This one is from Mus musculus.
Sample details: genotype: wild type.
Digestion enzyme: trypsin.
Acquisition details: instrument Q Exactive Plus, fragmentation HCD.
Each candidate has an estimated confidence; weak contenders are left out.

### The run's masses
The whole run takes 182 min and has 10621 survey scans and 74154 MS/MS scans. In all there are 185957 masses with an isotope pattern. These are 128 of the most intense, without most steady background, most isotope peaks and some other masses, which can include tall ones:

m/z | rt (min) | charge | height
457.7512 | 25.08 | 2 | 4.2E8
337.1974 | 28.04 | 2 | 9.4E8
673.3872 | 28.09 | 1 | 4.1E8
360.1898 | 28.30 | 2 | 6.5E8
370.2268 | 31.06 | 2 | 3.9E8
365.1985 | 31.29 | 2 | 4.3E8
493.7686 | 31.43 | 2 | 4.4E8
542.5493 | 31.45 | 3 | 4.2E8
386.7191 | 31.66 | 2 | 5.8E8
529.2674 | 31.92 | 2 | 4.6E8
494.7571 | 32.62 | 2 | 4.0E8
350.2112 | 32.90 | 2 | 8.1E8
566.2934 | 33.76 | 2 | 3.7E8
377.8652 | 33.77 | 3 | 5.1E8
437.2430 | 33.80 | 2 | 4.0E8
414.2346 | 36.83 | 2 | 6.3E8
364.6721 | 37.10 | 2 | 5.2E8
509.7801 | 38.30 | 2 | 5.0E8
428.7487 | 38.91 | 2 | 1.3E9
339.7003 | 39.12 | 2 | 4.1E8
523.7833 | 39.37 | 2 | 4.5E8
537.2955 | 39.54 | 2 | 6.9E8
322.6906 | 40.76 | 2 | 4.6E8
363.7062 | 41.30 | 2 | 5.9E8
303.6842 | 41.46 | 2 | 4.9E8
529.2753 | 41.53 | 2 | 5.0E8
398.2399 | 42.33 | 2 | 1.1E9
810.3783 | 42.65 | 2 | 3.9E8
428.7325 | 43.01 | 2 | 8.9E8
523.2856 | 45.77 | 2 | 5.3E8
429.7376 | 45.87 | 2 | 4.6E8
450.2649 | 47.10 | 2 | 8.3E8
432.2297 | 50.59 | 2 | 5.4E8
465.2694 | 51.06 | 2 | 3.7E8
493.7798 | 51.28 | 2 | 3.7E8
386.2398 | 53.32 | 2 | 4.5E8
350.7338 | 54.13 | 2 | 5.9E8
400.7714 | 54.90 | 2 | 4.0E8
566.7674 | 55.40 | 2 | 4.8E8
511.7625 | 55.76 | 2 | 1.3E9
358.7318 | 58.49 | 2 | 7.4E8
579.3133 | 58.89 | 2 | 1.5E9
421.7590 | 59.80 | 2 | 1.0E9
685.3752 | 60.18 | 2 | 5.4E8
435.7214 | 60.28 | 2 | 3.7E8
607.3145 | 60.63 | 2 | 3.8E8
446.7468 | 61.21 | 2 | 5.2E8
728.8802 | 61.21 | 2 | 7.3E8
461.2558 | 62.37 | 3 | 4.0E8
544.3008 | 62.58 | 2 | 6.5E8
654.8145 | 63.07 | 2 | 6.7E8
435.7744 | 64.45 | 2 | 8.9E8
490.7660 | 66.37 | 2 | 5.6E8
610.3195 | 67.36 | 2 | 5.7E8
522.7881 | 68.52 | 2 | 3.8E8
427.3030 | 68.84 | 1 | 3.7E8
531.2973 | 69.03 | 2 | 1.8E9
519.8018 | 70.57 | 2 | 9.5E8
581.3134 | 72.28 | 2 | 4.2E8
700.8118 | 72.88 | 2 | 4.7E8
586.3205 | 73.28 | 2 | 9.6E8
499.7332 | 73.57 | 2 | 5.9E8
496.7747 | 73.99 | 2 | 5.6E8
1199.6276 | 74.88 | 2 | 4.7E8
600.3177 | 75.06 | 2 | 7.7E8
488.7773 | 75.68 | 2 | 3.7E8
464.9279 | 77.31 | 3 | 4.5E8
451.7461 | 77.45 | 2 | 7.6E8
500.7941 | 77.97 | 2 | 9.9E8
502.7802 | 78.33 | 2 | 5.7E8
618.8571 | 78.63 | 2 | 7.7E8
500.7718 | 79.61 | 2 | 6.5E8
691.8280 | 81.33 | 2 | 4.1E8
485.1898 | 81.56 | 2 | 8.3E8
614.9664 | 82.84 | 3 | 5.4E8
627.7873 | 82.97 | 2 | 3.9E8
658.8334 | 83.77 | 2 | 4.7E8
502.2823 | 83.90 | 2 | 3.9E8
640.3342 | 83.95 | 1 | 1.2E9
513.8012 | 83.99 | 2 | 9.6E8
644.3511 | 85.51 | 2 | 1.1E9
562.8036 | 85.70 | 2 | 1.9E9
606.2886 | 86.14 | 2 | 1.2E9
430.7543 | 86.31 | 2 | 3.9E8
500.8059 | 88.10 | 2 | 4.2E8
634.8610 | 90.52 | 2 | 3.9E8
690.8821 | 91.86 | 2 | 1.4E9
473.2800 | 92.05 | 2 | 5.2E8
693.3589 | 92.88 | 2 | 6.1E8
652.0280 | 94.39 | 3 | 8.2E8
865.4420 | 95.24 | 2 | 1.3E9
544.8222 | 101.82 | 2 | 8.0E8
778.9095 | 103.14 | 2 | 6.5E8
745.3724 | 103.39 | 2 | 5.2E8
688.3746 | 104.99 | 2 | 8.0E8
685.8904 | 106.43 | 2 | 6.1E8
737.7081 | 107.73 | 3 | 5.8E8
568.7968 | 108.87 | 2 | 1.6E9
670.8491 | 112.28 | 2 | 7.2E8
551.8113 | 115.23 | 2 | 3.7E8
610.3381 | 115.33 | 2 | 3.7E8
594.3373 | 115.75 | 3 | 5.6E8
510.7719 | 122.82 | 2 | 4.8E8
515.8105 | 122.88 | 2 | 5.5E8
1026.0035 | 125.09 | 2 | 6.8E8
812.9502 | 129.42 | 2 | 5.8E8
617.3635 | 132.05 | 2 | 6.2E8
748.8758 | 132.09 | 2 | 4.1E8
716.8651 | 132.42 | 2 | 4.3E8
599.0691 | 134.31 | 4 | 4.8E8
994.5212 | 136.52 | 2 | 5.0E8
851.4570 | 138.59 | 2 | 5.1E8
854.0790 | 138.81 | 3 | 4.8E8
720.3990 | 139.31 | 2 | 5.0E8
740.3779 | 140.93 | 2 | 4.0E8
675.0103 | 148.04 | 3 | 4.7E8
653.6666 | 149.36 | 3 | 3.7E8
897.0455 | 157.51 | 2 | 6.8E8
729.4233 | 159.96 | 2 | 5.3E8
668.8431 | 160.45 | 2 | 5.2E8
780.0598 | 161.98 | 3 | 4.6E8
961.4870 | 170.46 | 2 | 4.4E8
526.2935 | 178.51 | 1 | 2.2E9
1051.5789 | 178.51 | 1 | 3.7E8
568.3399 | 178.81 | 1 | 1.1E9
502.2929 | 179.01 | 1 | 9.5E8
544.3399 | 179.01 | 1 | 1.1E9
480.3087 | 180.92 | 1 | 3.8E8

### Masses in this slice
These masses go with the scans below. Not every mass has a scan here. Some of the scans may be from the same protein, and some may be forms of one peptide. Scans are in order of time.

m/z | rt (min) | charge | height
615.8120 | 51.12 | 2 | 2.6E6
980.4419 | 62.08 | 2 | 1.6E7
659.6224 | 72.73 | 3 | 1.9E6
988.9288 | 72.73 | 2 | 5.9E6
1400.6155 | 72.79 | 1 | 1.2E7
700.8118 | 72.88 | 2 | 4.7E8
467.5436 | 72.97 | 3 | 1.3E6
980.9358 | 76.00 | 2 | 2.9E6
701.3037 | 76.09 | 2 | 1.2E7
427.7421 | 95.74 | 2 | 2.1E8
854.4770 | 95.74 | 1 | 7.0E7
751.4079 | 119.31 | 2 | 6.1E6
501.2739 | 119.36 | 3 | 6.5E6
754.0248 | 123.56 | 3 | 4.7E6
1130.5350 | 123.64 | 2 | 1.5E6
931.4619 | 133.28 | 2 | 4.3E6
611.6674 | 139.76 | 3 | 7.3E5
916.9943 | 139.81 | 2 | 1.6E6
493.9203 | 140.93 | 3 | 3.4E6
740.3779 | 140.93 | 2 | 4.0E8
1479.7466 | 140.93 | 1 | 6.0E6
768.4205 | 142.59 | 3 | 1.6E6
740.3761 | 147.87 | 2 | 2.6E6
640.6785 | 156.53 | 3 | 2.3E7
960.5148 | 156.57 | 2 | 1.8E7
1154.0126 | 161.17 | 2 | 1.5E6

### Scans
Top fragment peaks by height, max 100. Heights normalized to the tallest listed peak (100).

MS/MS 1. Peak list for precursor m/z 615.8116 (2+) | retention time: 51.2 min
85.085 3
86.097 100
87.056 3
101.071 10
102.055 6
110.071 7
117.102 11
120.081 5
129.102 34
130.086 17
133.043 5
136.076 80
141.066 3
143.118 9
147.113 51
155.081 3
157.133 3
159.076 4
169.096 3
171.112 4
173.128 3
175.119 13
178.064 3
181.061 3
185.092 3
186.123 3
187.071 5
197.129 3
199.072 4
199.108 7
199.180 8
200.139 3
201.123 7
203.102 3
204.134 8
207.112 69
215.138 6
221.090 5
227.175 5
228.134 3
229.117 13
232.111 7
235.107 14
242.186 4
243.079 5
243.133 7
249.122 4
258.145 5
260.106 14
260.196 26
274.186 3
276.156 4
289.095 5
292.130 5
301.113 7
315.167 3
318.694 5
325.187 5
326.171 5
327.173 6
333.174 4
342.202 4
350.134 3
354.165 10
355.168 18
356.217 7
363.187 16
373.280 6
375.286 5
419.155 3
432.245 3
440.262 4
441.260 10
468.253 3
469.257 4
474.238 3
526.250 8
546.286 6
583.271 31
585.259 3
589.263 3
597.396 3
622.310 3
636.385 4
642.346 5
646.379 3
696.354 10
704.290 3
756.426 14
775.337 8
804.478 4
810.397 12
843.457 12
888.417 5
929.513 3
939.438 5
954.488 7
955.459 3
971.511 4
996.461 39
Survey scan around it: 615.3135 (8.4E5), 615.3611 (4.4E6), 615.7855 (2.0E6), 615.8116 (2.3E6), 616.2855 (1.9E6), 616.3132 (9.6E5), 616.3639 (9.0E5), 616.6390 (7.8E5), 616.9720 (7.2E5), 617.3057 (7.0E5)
Leading candidate: VC(cam)QSPINVEGK - firm
Source protein: Type 1 phosphatidylinositol 4,5-bisphosphate 4-phosphatase (Pip4p1, Q3TWL2)
What each peak is:
86.097 → immonium L/I
147.113 → y1
129.102 → y1-H2O
130.086 → y1-NH3
756.426 → y7
260.106 → b2
843.457 → y8
101.071 → immonium Q
204.134 → y2
954.488 → y9-NH3
232.111 → a2
102.055 → immonium E
546.286 → y5
642.346 → y6-NH3
133.043 → immonium C(cam)
325.187 → int(PIN)
971.511 → y9
333.174 → y3
315.167 → y3-H2O
432.245 → y4
186.123 → y2-H2O
87.056 → immonium N
Probably mixed in: AYGENIGYSEK, 2+, precursor 615.79. Ions: b2 235.107, y2 276.156, b3 292.130, y3 363.187, y4 526.250, y5 583.271, y6 696.354, y7 810.397, y8 939.438, y9 996.461

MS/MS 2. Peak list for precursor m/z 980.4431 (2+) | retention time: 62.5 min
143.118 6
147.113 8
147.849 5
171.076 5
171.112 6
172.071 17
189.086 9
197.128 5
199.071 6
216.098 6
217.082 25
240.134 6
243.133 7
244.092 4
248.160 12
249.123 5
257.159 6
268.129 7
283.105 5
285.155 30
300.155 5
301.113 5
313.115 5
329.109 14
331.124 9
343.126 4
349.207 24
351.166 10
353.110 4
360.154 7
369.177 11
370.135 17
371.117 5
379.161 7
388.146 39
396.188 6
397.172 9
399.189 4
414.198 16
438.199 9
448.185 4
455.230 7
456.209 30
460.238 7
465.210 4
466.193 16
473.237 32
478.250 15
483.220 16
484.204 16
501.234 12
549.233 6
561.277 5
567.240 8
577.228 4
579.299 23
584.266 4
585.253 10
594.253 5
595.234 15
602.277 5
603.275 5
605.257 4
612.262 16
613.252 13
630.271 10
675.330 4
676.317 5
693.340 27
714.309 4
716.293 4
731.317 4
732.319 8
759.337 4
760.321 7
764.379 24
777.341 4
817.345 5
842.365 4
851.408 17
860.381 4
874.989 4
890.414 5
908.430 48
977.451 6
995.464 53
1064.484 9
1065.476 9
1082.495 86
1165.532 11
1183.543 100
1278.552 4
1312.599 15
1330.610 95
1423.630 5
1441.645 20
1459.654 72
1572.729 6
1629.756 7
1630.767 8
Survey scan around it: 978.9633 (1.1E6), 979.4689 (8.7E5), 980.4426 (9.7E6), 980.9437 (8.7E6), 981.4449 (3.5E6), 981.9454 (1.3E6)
Leading candidate: SENGLEFTSSGSANTETTK - firm
Source protein: Non-selective voltage-gated ion channel VDAC1 (Vdac1, Q60932)
What each peak is:
1183.543 → y12
1330.610 → y13
1082.495 → y11
1459.654 → y14
995.464 → y10
908.430 → y9
388.146 → b4
473.237 → a5
285.155 → int(NGL)
693.340 → y6
217.082 → b2
349.207 → y3
764.379 → y7
579.299 → y5
1441.645 → y14-H2O
172.071 → int(NG)
851.408 → y8
370.135 → b4-H2O
483.220 → b5-H2O
484.204 → b5-NH3
414.198 → int(ENGL)
612.262 → b6-H2O
478.250 → y4
1312.599 → y13-H2O
613.252 → b6-NH3
248.160 → y2
501.234 → b5
1165.532 → y12-H2O
630.271 → b6
189.086 → a2
331.124 → b3
1065.476 → y11-NH3
1064.484 → y11-H2O
1630.767 → y16+i
147.113 → y1
460.238 → y4-H2O
1629.756 → y16
360.154 → a4
243.133 → int(LE)
199.071 → b2-H2O
143.118 → int(GL-CO)
171.112 → int(GL)
1572.729 → y15
977.451 → y10-H2O
216.098 → int(NT)
249.123 → int(FT)
890.414 → y9-H2O
301.113 → int(ENG)
371.117 → b4-NH3
283.105 → int(ENG-H2O)
300.155 → int(GLE)
676.317 → y6-NH3
313.115 → b3-H2O
602.277 → a6
759.337 → b7-H2O
675.330 → y6-H2O
777.341 → b7
860.381 → b8-H2O
244.092 → int(EN)

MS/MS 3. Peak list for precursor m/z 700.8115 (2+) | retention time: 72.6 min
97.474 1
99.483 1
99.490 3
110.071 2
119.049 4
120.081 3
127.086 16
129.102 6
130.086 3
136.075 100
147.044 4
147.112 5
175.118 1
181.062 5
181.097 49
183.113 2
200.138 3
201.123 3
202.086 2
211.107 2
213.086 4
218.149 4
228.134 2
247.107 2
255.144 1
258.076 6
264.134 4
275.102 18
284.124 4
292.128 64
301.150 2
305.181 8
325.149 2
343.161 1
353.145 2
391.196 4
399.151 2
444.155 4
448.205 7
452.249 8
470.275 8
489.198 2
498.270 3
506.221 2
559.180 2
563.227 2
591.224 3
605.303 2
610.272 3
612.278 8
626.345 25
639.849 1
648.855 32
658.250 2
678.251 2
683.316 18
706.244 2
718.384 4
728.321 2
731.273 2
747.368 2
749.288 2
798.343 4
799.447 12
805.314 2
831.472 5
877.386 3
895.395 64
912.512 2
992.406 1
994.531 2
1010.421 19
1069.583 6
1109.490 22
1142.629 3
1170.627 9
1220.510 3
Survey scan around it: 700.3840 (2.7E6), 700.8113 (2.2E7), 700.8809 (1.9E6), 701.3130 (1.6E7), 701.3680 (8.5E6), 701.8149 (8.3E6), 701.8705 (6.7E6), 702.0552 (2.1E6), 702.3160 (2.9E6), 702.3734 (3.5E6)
Leading candidate: YQVDPDAC(cam)FSAK - firm
Source protein: Non-selective voltage-gated ion channel VDAC1 (Vdac1, Q60932)
What each peak is:
136.075 → immonium Y
895.395 → y8
292.128 → b2
1109.490 → y10
1010.421 → y9
683.316 → y6
275.102 → b2-NH3
305.181 → y3
452.249 → y4
612.278 → y5
448.205 → y8²⁺
129.102 → y1-H2O
147.112 → y1
218.149 → y2
798.343 → y7
213.086 → int(DP)
284.124 → int(PDA)
444.155 → int(PDAC(cam))
264.134 → a2
391.196 → b3
591.224 → int(PDAC(cam)F)
200.138 → y2-H2O
877.386 → y8-H2O
1220.510 → y11-NH3
120.081 → immonium F
610.272 → y11-H2O²⁺
130.086 → y1-NH3
201.123 → y2-NH3
678.251 → int(PDAC(cam)FS)
506.221 → b4
399.151 → int(DPDA)
489.198 → b4-NH3
228.134 → int(QV)
343.161 → int(QVD)
992.406 → y9-H2O

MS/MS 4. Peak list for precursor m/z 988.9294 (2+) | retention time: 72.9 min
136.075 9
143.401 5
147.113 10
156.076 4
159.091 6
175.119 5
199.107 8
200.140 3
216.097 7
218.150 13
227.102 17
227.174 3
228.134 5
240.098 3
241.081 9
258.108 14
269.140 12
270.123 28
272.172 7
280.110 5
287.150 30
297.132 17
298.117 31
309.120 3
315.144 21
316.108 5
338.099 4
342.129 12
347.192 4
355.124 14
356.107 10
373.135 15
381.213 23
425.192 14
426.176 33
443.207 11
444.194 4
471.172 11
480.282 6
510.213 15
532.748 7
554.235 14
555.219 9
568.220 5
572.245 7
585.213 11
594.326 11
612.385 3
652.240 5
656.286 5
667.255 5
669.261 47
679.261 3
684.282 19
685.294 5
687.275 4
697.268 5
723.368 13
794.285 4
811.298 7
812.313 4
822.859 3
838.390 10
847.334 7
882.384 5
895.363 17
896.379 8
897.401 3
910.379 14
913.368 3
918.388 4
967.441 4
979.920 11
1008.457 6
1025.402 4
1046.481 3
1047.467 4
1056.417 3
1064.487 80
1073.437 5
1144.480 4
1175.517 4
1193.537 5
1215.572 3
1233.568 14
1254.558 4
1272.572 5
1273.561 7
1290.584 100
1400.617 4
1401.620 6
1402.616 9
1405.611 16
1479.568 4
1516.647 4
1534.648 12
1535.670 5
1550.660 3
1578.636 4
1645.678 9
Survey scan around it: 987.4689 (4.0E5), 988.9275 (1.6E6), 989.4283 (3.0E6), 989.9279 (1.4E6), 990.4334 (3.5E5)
Leading candidate: QWQEDPEPEDENVYAK - firm
Source protein: NADH dehydrogenase [ubiquinone] 1 beta subcomplex subunit 11, mitochondrial (Ndufb11, O09111)
What each peak is:
1290.584 → y11
1064.487 → y9
669.261 → b5-H2O
426.176 → b3-NH3
298.117 → b2-NH3
287.150 → a2
381.213 → y3
315.144 → b2
684.282 → int(PEDENV)
895.363 → b7-H2O
297.132 → b2-H2O
227.102 → int(PE)
1405.611 → y12
373.135 → int(QED)
258.108 → int(QE)
425.192 → b3-H2O
355.124 → int(QED-H2O)
554.235 → b4-H2O
723.368 → y6
218.150 → y2
342.129 → int(EDP)
1534.648 → y13
471.172 → int(EDPE)
979.920 → precursor-H2O²⁺
585.213 → int(PEDEN)
594.326 → y5
443.207 → b3
838.390 → y7
147.113 → y1
1645.678 → y14-NH3
555.219 → b4-NH3
136.075 → immonium Y
199.107 → int(PE-CO)
532.748 → y9²⁺
572.245 → b4
1273.561 → y11-NH3
159.091 → immonium W
480.282 → y4
697.268 → int(PEPEDE)
1193.537 → y10
1272.572 → y11-H2O
687.275 → b5
1479.568 → b12-H2O
1047.467 → y9-NH3
1175.517 → y10-H2O
1578.636 → b13-H2O
1516.647 → y13-H2O
967.441 → y8
1046.481 → y9-H2O
913.368 → b7
240.098 → int(QE-H2O)
822.859 → y14-H2O²⁺
200.140 → y2-H2O

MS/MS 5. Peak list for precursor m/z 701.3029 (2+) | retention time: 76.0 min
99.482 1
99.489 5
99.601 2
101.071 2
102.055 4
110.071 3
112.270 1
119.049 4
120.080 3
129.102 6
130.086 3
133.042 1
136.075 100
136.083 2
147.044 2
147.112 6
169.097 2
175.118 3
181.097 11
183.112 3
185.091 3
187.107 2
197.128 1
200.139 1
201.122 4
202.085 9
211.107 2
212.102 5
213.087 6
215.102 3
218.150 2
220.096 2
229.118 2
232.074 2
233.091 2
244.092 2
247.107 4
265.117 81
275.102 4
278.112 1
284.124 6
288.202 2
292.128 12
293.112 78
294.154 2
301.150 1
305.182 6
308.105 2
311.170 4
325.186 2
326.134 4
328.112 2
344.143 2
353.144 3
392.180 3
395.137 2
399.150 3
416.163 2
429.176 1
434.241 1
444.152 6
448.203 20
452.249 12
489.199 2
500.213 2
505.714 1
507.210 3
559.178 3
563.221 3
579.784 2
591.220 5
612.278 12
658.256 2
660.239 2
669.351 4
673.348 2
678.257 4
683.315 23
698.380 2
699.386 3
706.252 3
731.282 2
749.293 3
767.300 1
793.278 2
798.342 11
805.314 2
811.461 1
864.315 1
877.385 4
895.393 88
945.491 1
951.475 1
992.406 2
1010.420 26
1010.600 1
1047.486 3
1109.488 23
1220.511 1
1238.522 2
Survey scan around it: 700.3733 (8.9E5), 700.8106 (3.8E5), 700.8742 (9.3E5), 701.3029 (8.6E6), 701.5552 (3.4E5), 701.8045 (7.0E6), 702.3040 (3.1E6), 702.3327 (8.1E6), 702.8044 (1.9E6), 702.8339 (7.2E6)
Against scan 3, this peptide measures about 0.98 Da heavier. The peaks in common include scan 3's y4, y5, y6, y7, y8, y8²⁺, y9 and y10. Moved by the same mass: that scan's b2 to 293.112, b3 to 392.180, b4 to 507.210.
Leading candidate: YQ(deam)VDPDAC(cam)FSAK - firm
Source protein: Non-selective voltage-gated ion channel VDAC1 (Vdac1, Q60932)
What each peak is:
136.075 → immonium Y
895.393 → y8
265.117 → a2
293.112 → b2
1010.420 → y9
683.315 → y6
1109.488 → y10
448.203 → y8²⁺
612.278 → y5
452.249 → y4
798.342 → y7
305.182 → y3
284.124 → int(PDA)
147.112 → y1
444.152 → int(PDAC(cam))
213.087 → int(DP)
129.102 → y1-H2O
591.220 → int(PDAC(cam)F)
678.257 → int(PDAC(cam)FS)
275.102 → b2-H2O
201.122 → y2-NH3
877.385 → y8-H2O
507.210 → b4
399.150 → int(DPDA)
392.180 → b3
185.091 → int(DP-CO)
120.080 → immonium F
130.086 → y1-NH3
215.102 → int(VD)
187.107 → int(VD-CO)
218.150 → y2
1238.522 → y11
328.112 → int(DPD)
308.105 → int(C(cam)F)
992.406 → y9-H2O
232.074 → int(AC(cam))
395.137 → int(C(cam)FS)
344.143 → int(Q(deam)VD)
229.118 → int(Q(deam)V)
489.199 → b4-H2O
133.042 → immonium C(cam)
1220.511 → y11-H2O
200.139 → y2-H2O
434.241 → y4-H2O
505.714 → y9²⁺

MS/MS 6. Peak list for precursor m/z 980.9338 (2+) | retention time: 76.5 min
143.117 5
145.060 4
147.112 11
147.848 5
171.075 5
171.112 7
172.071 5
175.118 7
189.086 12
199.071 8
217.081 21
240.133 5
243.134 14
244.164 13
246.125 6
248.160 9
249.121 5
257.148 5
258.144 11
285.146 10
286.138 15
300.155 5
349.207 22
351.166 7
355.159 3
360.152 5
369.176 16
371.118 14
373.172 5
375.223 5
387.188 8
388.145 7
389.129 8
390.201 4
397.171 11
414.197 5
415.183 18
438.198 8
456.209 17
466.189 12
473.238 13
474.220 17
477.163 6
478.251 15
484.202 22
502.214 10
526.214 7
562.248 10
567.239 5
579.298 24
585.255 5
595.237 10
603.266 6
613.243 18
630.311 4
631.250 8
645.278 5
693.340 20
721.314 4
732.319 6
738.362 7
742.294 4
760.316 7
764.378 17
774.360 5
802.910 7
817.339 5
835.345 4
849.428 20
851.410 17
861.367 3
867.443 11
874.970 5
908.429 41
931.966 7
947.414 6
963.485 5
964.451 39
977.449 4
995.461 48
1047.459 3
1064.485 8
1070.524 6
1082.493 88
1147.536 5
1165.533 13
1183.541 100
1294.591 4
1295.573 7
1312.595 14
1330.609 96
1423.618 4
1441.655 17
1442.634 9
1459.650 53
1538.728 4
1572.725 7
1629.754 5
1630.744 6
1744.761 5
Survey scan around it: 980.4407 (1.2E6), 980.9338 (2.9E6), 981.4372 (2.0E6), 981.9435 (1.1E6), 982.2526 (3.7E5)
Relative to scan 2, this peptide measures about 0.98 Da heavier. The peaks in common include scan 2's y9, y10, y11, y12, y13, y14, y15 and y16. Shifted by that mass: that scan's b4 to 389.129, b5 to 502.214, b6 to 631.250.
Leading candidate: SEN(deam)GLEFTSSGSANTETTK - firm
Source protein: Non-selective voltage-gated ion channel VDAC1 (Vdac1, Q60932)
What each peak is:
1183.541 → y12
1330.609 → y13
1082.493 → y11
1459.650 → y14
995.461 → y10
908.429 → y9
579.298 → y5
349.207 → y3
484.202 → b5-H2O
217.081 → b2
693.340 → y6
415.183 → int(EN(deam)GL)
613.243 → b6-H2O
851.410 → y8
764.378 → y7
474.220 → a5
478.251 → y4
286.138 → int(N(deam)GL)
371.118 → b4-H2O
243.134 → int(LE)
1312.595 → y13-H2O
1165.533 → y12-H2O
189.086 → a2
147.112 → y1
502.214 → b5
1442.634 → y14-NH3
248.160 → y2
631.250 → b6
1064.485 → y11-H2O
389.129 → b4
199.071 → b2-H2O
1572.725 → y15
171.112 → int(GL)
760.316 → b7-H2O
1630.744 → y16+i
1629.754 → y16
143.117 → int(GL-CO)
249.121 → int(FT)
300.155 → int(GLE)
390.201 → int(LEF)
977.449 → y10-H2O
145.060 → int(SG)
861.367 → b8-H2O

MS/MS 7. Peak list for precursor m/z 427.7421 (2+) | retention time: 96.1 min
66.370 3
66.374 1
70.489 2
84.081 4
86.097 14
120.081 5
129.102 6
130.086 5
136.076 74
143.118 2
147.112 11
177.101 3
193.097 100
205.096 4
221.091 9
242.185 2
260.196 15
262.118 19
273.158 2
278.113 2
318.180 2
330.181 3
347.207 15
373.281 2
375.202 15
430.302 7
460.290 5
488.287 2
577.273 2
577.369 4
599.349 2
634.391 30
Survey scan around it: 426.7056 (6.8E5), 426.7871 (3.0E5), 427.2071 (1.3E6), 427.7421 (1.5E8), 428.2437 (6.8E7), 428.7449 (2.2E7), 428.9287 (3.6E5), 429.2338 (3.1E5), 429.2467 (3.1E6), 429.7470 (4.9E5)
Leading candidate: GYGFGLIK - firm
Source protein: Non-selective voltage-gated ion channel VDAC1 (Vdac1, Q60932)
What each peak is:
193.097 → a2
136.076 → immonium Y
634.391 → y6
262.118 → int(GFG)
260.196 → y2
375.202 → int(GFGL)
86.097 → immonium L/I
147.112 → y1
221.091 → b2
430.302 → y4
129.102 → y1-H2O
130.086 → y1-NH3
120.081 → immonium F
205.096 → int(GF)
84.081 → immonium K-NH3
577.369 → y5
177.101 → int(GF-CO)
577.273 → b6-H2O
318.180 → int(FGL)
242.185 → y2-H2O
373.281 → y3
278.113 → b3

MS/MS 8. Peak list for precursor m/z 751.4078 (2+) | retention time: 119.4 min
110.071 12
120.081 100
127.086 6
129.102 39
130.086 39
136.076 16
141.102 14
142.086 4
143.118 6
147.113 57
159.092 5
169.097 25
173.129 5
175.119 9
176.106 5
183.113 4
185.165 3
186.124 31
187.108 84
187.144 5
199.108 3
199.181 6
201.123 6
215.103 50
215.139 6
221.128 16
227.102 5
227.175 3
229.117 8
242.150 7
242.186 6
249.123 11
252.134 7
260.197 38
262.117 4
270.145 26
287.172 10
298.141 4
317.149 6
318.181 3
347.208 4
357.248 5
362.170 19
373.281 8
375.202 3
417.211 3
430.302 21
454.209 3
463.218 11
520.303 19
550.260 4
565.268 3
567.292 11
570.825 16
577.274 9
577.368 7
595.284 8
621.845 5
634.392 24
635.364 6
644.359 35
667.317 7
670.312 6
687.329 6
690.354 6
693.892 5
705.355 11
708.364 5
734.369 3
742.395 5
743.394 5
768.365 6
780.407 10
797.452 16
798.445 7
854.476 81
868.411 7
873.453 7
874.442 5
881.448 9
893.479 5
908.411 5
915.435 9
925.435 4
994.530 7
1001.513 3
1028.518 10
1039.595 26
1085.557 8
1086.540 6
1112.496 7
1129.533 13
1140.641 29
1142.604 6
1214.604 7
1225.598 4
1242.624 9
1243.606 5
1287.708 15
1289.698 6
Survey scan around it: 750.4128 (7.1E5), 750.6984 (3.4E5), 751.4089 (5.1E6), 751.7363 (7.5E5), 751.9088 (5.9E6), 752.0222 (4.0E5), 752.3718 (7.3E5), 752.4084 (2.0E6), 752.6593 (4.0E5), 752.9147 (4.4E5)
Compared with scan 7, the neutral mass is about 647.33 Da heavier. Recurring here: that scan's y1, y2, y3, y4, y5 and y6. Shifted by that mass: that scan's b2 to 868.411 (b7 here), b3 to 925.435 (b8 here).
Leading candidate: DVFTK(cam)GYGFGLIK - good
Source protein: Non-selective voltage-gated ion channel VDAC1 (Vdac1, Q60932)
What each peak is:
120.081 → immonium F
187.108 → a2
854.476 → y8
147.113 → y1
215.103 → b2
130.086 → y1-NH3
129.102 → y1-H2O
260.197 → y2
644.359 → y11²⁺
1140.641 → y10
1039.595 → y9
634.392 → y6
430.302 → y4
520.303 → y9²⁺
362.170 → b3
136.076 → immonium Y
221.128 → int(FT-CO)
797.452 → y7
570.825 → y10²⁺
1287.708 → y11
1129.533 → b10
705.355 → b6
249.123 → int(FT)
463.218 → b4
287.172 → int(TK(cam))
1242.624 → b11
373.281 → y3
1112.496 → b10-NH3
577.368 → y5
868.411 → b7
199.181 → int(LI-CO)
242.186 → y2-H2O
908.411 → b8-NH3
693.892 → y12²⁺
742.395 → precursor-H2O²⁺
925.435 → b8
1225.598 → b11-NH3
262.117 → int(GFG)
227.175 → int(LI)
565.268 → b10²⁺
375.202 → int(GFGL)
318.181 → int(FGL)

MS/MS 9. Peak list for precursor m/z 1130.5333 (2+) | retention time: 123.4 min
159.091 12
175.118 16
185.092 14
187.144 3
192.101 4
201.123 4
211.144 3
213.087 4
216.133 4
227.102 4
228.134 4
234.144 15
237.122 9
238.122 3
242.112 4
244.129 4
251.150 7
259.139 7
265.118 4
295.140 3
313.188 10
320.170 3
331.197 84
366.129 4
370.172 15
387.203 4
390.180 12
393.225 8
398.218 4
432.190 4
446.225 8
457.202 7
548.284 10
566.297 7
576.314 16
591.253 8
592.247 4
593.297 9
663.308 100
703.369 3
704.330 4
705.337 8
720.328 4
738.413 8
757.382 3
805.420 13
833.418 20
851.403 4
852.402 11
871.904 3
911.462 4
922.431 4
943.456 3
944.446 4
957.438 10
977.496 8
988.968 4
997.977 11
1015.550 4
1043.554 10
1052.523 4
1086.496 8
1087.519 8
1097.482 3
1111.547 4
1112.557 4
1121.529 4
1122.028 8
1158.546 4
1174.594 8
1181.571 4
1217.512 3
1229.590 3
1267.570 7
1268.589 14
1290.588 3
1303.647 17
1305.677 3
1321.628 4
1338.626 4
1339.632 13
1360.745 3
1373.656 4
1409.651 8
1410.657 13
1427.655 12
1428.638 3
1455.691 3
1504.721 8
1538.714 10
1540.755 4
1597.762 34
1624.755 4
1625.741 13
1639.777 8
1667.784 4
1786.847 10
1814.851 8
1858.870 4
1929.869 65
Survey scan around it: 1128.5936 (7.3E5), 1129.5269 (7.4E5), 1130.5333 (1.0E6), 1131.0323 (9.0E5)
Leading candidate: YREVN(deam)GLPIMESNYFDPSK - firm
Source protein: NADH dehydrogenase [ubiquinone] 1 beta subcomplex subunit 11, mitochondrial (Ndufb11, O09111)
What each peak is:
663.308 → b5
331.197 → y3
1929.869 → b16
1597.762 → y14
833.418 → b7
1303.647 → b11
234.144 → y2
185.092 → int(PS)
1410.657 → y12-H2O+i
805.420 → a7
1427.655 → y12
852.402 → y7-H2O
1043.554 → b9
548.284 → b4
1786.847 → a15
313.188 → y3-H2O
957.438 → y8
593.297 → y5
446.225 → y4
1504.721 → b13
1409.651 → y12-H2O
1174.594 → b10
705.337 → y12-H2O²⁺
1122.028 → precursor-NH3²⁺
1639.777 → a14
1814.851 → b15
1121.529 → precursor-H2O²⁺
720.328 → b6
213.087 → int(DP)
1373.656 → b12-NH3
1667.784 → b14
432.190 → b3-NH3
1540.755 → y13
216.133 → y2-H2O
320.170 → b2
1217.512 → y10
211.144 → int(LP)

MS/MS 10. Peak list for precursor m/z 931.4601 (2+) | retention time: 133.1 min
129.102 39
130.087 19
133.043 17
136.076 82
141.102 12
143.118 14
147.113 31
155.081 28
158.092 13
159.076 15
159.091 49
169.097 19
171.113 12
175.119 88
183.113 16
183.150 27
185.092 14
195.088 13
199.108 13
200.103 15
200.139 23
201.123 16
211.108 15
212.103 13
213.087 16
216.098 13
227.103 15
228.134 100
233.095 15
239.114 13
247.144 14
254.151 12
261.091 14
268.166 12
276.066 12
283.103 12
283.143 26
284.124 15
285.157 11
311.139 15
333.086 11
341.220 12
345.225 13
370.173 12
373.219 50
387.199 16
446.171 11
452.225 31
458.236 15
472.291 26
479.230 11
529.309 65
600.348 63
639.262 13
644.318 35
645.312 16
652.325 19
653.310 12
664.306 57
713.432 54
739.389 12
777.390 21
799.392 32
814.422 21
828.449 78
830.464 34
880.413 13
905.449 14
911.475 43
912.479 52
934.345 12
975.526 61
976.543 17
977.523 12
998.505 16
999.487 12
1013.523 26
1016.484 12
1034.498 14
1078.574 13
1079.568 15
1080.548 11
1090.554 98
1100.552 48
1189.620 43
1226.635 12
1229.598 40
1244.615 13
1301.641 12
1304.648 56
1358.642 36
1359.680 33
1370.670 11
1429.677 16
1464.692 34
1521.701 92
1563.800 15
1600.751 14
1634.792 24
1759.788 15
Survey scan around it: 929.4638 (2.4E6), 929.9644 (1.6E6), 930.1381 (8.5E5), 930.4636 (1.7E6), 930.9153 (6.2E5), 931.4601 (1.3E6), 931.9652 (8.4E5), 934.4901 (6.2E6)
Leading candidate: INLGC(cam)DVDFDIAGPSIR - firm
Source protein: Non-selective voltage-gated ion channel VDAC1 (Vdac1, Q60932)
What each peak is:
228.134 → b2
1090.554 → y10
1521.701 → y14
175.119 → y1
529.309 → y5
600.348 → y6
975.526 → y9
1304.648 → y12
713.432 → y7
1189.620 → y11
644.318 → y12-NH3²⁺
1464.692 → y13
472.291 → y4
1634.792 → y15
200.139 → a2
133.043 → immonium C(cam)
211.108 → b2-NH3
158.092 → y1-NH3
341.220 → b3
446.171 → int(LGC(cam)D)
333.086 → int(GC(cam)D)
285.157 → int(NLG)

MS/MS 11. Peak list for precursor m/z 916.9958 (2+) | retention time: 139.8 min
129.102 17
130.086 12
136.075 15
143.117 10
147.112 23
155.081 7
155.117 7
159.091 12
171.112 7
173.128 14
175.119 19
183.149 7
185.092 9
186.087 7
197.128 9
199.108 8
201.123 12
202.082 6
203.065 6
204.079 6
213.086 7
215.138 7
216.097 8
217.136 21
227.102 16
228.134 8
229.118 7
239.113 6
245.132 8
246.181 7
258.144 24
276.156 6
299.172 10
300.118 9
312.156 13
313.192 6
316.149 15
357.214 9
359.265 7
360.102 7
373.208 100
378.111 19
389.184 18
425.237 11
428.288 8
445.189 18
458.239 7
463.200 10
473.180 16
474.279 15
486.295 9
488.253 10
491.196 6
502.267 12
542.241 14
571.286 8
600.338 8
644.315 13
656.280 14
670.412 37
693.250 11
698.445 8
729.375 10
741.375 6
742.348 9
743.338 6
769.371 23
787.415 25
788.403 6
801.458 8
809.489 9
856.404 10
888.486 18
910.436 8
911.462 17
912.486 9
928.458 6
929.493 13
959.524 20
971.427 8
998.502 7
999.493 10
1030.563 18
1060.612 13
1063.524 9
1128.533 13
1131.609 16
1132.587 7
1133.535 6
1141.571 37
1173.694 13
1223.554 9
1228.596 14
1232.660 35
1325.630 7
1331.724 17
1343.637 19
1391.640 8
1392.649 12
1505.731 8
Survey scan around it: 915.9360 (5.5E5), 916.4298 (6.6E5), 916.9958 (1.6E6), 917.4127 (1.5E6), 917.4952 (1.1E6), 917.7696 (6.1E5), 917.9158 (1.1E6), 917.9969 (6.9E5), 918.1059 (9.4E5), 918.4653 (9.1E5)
Leading candidate: MISGLVTTAASMPVDIVK - firm
Source protein: Mitochondrial 2-oxoglutarate/malate carrier protein (Slc25a11, Q9CR62)
What each peak is:
373.208 → int(VTTA)
670.412 → y6
1232.660 → y12
258.144 → int(ISG)
147.112 → y1
217.136 → a2
959.524 → y9
1030.563 → y10
389.184 → b4
888.486 → y8
129.102 → y1-H2O
1331.724 → y13
1131.609 → y11
312.156 → int(PVD)
502.267 → b5
130.086 → y1-NH3
425.237 → int(PVDI)
357.214 → int(SGLV)
245.132 → b2
801.458 → y7
359.265 → y3
246.181 → y2

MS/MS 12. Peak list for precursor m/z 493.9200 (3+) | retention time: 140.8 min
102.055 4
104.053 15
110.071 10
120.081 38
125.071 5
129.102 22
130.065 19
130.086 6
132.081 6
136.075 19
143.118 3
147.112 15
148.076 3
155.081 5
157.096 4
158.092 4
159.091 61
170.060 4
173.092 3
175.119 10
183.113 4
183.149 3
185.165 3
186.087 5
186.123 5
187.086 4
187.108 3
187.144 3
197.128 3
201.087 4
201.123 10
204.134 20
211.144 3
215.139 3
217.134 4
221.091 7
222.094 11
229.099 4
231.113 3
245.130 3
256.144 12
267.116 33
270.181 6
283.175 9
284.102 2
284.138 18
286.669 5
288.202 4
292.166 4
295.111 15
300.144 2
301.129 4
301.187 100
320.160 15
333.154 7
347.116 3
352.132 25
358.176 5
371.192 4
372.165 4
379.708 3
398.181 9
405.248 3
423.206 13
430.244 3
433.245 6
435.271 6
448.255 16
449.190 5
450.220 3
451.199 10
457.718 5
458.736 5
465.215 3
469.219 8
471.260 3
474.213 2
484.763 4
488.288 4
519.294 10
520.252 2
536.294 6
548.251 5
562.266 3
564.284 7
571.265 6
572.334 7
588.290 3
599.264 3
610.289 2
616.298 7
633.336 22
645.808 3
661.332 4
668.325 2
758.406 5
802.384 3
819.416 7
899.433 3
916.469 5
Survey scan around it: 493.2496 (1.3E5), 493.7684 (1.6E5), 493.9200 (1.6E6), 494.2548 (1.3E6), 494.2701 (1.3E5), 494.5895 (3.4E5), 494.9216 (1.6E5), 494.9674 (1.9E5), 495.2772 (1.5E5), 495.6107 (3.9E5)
Leading candidate: MYGVLPWNAFPGK - firm
Source protein: Myelin proteolipid protein (Plp1, P60202)
What each peak is:
301.187 → y3
159.091 → immonium W
120.081 → immonium F
267.116 → a2
352.132 → b3
129.102 → y1-H2O
633.336 → y6
204.134 → y2
136.075 → immonium Y
284.138 → int(PW)
448.255 → y4
104.053 → immonium M
147.112 → y1
295.111 → b2
320.160 → int(YGV)
423.206 → a4
256.144 → int(PW-CO)
451.199 → b4
519.294 → y5
398.181 → int(PWN)
283.175 → y3-H2O
469.219 → int(PWNA)
819.416 → y7
221.091 → int(YG)
564.284 → b5
333.154 → int(NAF)
433.245 → int(YGVL)
130.086 → y1-NH3
270.181 → int(GVL)
186.123 → y2-H2O
916.469 → y8
458.736 → y8²⁺
186.087 → int(NA)
155.081 → int(PG)
217.134 → int(FP-CO)
301.129 → int(WN)
158.092 → int(NA-CO)
372.165 → int(WNA)
661.332 → b6
157.096 → int(GV)
245.130 → int(FP)
187.108 → y2-NH3
802.384 → y7-NH3
450.220 → y8-NH3²⁺
183.149 → int(LP-CO)
899.433 → y8-NH3
430.244 → y4-H2O
211.144 → int(LP)

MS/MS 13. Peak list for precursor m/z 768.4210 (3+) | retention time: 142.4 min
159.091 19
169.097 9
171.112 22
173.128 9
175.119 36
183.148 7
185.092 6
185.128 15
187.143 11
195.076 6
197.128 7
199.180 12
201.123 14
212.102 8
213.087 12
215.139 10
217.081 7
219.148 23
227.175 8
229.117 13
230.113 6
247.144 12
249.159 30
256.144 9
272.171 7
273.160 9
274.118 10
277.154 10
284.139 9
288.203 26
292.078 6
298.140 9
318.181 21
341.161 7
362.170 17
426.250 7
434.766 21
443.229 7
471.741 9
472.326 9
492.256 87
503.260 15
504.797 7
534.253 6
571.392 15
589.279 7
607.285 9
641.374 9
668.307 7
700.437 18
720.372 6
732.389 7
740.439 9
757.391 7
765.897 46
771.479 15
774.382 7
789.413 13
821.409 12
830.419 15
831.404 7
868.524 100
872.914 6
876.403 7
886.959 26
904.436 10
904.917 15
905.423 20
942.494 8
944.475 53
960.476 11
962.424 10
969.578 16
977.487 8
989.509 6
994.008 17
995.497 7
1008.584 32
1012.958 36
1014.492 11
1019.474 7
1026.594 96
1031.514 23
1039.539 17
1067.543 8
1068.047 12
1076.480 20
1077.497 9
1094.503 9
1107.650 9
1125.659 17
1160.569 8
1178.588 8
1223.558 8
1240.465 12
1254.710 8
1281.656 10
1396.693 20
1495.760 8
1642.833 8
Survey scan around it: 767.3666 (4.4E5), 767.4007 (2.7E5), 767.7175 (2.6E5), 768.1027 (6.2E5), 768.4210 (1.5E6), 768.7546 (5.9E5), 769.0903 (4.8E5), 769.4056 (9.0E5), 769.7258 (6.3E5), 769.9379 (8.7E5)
Leading candidate: ALIGM(ox)TAGATGAFVGTPAEVALIR - firm
Source protein: Mitochondrial 2-oxoglutarate/malate carrier protein (Slc25a11, Q9CR62)
What each peak is:
868.524 → y8
1026.594 → y10
175.119 → y1
1008.584 → y10-H2O
288.203 → y2
1031.514 → b12
318.181 → int(AFV)
434.766 → y8²⁺
700.437 → y6
1125.659 → y11
969.578 → y9
771.479 → y7
185.128 → b2
571.392 → y5
960.476 → b11
1107.650 → y11-H2O
298.140 → int(PAE)
472.326 → y4
1254.710 → y12-H2O
1178.588 → b13
1160.569 → b13-H2O
212.102 → int(TAG-H2O)
504.797 → y10-H2O²⁺
426.250 → y8-NH3²⁺
230.113 → int(TAG)

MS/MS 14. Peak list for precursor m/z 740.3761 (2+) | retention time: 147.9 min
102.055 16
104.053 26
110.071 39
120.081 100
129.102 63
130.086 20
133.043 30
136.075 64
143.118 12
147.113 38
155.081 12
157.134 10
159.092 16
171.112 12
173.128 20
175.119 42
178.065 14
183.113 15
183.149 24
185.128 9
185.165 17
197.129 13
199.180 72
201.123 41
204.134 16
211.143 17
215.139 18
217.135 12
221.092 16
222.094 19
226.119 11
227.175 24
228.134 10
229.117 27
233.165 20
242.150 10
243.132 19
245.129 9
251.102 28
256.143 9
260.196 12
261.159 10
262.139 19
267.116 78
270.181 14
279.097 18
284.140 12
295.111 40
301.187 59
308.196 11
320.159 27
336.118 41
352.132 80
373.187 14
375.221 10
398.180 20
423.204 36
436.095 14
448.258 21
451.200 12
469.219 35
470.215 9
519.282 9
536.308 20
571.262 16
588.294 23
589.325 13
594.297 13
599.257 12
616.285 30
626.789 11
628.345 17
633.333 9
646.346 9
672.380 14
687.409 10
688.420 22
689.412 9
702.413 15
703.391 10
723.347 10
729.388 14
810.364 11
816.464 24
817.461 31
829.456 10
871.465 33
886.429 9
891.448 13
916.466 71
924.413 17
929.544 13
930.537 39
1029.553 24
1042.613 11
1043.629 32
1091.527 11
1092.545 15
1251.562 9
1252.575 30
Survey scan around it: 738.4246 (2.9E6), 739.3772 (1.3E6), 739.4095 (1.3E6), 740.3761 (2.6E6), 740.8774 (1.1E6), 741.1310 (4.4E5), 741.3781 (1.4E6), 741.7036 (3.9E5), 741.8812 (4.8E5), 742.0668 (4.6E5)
Same neutral mass as scan 12, at another charge, but 7 min later. Shared peaks include that scan's b3, b4, y1, y2, y3, y4, y6 and y8.
Leading candidate: MYGVLPWNAFPGK - firm
Source protein: Myelin proteolipid protein (Plp1, P60202)
What each peak is:
120.081 → immonium F
352.132 → b3
267.116 → a2
916.466 → y8
136.075 → immonium Y
129.102 → y1-H2O
301.187 → y3
295.111 → b2
147.113 → y1
423.204 → a4
469.219 → int(PWNA)
616.285 → int(PWNAF)
320.159 → int(YGV)
104.053 → immonium M
1029.553 → y9
448.258 → y4
130.086 → y1-NH3
398.180 → int(PWN)
159.092 → immonium W
204.134 → y2
270.181 → int(GVL)
373.187 → int(AFPG)
451.200 → b4
633.333 → y6

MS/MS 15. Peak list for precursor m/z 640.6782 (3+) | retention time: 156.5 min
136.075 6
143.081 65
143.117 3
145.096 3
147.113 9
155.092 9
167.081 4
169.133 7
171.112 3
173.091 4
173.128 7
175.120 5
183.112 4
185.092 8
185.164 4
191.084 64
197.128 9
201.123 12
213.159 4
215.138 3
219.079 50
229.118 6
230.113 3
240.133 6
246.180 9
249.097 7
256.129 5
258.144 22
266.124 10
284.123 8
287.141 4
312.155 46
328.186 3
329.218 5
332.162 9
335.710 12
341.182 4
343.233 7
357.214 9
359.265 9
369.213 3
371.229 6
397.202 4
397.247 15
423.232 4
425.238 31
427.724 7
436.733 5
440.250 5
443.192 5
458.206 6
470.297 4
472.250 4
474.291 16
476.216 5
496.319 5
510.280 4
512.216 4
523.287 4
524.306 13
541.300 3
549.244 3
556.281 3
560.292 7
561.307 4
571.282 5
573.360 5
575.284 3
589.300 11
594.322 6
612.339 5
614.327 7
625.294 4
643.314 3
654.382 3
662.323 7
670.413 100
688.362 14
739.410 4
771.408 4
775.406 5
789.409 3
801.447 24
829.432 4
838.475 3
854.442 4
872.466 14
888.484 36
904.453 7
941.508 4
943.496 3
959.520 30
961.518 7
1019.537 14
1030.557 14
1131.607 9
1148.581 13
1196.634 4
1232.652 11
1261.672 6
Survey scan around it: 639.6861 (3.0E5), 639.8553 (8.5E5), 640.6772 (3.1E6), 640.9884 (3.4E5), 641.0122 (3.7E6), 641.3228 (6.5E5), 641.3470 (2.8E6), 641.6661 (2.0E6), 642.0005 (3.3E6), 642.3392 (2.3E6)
Against scan 11, the neutral mass is about 87.04 Da heavier. The peaks in common include scan 11's y3, y6, y7, y8, y9, y10, y11 and y12. Moved by the same mass: scan 11's b2 to 332.162 (b3 here), b4 to 476.216 (b5 here), b5 to 589.300 (b6 here).
Leading candidate: SMISGLVTTAASMPVDIVK - firm
Source protein: Mitochondrial 2-oxoglutarate/malate carrier protein (Slc25a11, Q9CR62)
What each peak is:
670.413 → y6
143.081 → int(AA)
191.084 → a2
219.079 → b2
312.155 → int(PVD)
888.484 → y8
425.238 → int(PVDI)
959.520 → y9
801.447 → y7
258.144 → int(ISG)
474.291 → y4
688.362 → b7
1030.557 → y10
524.306 → int(PVDIV)
201.123 → int(IS)
335.710 → y6²⁺
589.300 → b6
1232.652 → y12
147.113 → y1
359.265 → y3
246.180 → y2
357.214 → int(SGLV)
1131.607 → y11
332.162 → b3
197.128 → int(PV)
173.128 → int(IS-CO)
169.133 → int(PV-CO)
458.206 → b5-H2O
240.133 → int(ISG-H2O)
371.229 → int(ISGL)
229.118 → int(DI)
573.360 → y5
476.216 → b5
443.192 → int(MPVD)
173.091 → int(TA)
213.159 → int(LV)
185.164 → int(LV-CO)
561.307 → a6
941.508 → y9-H2O
183.112 → int(IS-H2O)
771.408 → b8-H2O
943.496 → b10-H2O
145.096 → int(TA-CO)
143.117 → int(GL-CO)
230.113 → int(AAS)
171.112 → int(GL)
789.409 → b8
328.186 → int(VDI)

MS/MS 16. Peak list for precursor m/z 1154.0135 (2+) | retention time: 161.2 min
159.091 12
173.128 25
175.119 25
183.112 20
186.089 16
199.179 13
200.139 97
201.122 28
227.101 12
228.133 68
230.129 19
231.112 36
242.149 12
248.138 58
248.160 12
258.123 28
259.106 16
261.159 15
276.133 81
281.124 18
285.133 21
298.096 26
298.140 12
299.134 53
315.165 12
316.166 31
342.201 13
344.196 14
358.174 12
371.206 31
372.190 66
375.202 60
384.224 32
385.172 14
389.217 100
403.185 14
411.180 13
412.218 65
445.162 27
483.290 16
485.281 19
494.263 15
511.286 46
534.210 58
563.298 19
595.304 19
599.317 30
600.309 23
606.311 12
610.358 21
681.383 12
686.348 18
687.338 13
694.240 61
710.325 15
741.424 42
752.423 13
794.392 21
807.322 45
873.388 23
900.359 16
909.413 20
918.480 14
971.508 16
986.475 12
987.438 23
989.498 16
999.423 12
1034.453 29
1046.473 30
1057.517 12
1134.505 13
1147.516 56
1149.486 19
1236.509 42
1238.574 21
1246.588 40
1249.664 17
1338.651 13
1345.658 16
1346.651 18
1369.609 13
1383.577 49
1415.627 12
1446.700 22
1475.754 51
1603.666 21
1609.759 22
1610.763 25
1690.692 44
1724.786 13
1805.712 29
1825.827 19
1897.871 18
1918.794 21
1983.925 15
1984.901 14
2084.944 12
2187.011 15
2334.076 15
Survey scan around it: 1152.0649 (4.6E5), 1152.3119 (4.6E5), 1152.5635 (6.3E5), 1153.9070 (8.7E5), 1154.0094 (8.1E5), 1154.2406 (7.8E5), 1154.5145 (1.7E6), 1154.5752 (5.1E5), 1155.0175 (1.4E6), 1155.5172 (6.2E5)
Leading candidate: QFLLDSGYFSDNILC(cam)HFC(cam)A - firm
Source protein: Mitochondrial 2-oxoglutarate/malate carrier protein (Slc25a11, Q9CR62)
What each peak is:
389.217 → b3
276.133 → b2
372.190 → b3-NH3
694.240 → y5
248.138 → a2
534.210 → y4
1383.577 → y11
807.322 → y6
1690.692 → y14
1236.509 → y10
371.206 → b3-H2O
599.317 → b5-H2O
1805.712 → y15
1034.453 → y8
258.123 → b2-H2O
445.162 → int(C(cam)HF)
600.309 → b5-NH3
1918.794 → y16
1603.666 → y13
1149.486 → y9
686.348 → b6-H2O
259.106 → b2-NH3
687.338 → b6-NH3
342.201 → int(LLD)
411.180 → int(LC(cam)H)
1369.609 → b12-H2O

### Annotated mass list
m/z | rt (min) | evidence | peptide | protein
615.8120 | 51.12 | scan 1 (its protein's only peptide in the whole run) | VC(cam)QSPINVEGK | Pip4p1 (rests on one peptide)
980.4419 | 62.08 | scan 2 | SENGLEFTSSGSANTETTK | Vdac1
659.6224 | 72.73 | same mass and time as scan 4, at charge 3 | QWQEDPEPEDENVYAK | Ndufb11
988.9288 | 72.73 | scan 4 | QWQEDPEPEDENVYAK | Ndufb11
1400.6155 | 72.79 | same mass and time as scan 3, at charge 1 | YQVDPDAC(cam)FSAK | Vdac1
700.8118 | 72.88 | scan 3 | YQVDPDAC(cam)FSAK | Vdac1
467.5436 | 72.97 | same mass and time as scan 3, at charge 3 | YQVDPDAC(cam)FSAK | Vdac1
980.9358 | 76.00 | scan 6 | SEN(deam)GLEFTSSGSANTETTK | Vdac1
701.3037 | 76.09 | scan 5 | YQ(deam)VDPDAC(cam)FSAK | Vdac1
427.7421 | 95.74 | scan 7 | GYGFGLIK | Vdac1
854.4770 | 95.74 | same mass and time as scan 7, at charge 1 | GYGFGLIK | Vdac1
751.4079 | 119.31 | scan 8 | DVFTK(cam)GYGFGLIK | Vdac1
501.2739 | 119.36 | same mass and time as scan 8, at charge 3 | DVFTK(cam)GYGFGLIK | Vdac1
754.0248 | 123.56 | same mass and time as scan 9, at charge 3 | YREVN(deam)GLPIMESNYFDPSK | Ndufb11
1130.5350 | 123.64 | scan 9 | YREVN(deam)GLPIMESNYFDPSK | Ndufb11
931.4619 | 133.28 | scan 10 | INLGC(cam)DVDFDIAGPSIR | Vdac1
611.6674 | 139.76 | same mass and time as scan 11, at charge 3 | MISGLVTTAASMPVDIVK | Slc25a11
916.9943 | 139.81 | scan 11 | MISGLVTTAASMPVDIVK | Slc25a11
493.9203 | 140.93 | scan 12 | MYGVLPWNAFPGK | Plp1
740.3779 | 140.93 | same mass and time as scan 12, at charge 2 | MYGVLPWNAFPGK | Plp1
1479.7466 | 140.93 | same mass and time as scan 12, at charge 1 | MYGVLPWNAFPGK | Plp1
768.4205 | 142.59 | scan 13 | ALIGM(ox)TAGATGAFVGTPAEVALIR | Slc25a11
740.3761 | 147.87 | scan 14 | MYGVLPWNAFPGK | Plp1
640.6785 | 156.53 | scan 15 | SMISGLVTTAASMPVDIVK | Slc25a11
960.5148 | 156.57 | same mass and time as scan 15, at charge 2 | SMISGLVTTAASMPVDIVK | Slc25a11
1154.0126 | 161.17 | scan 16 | QFLLDSGYFSDNILC(cam)HFC(cam)A | Slc25a11

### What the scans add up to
- Scans 2, 3, 5, 6, 7, 8 and 10: 5 peptides of Non-selective voltage-gated ion channel VDAC1 (Vdac1, Q60932). These scans cover residues 29-41, 48-66, 136-152 and 238-249 of its 296 residues.
- Scans 4 and 9: 2 peptides of NADH dehydrogenase [ubiquinone] 1 beta subcomplex subunit 11, mitochondrial (Ndufb11, O09111). These scans cover residues 52-67 and 126-144 of its 151 residues.
- Scans 11, 13, 15 and 16: 4 peptides of Mitochondrial 2-oxoglutarate/malate carrier protein (Slc25a11, Q9CR62). These scans cover residues 123-146 and 207-244 of its 314 residues.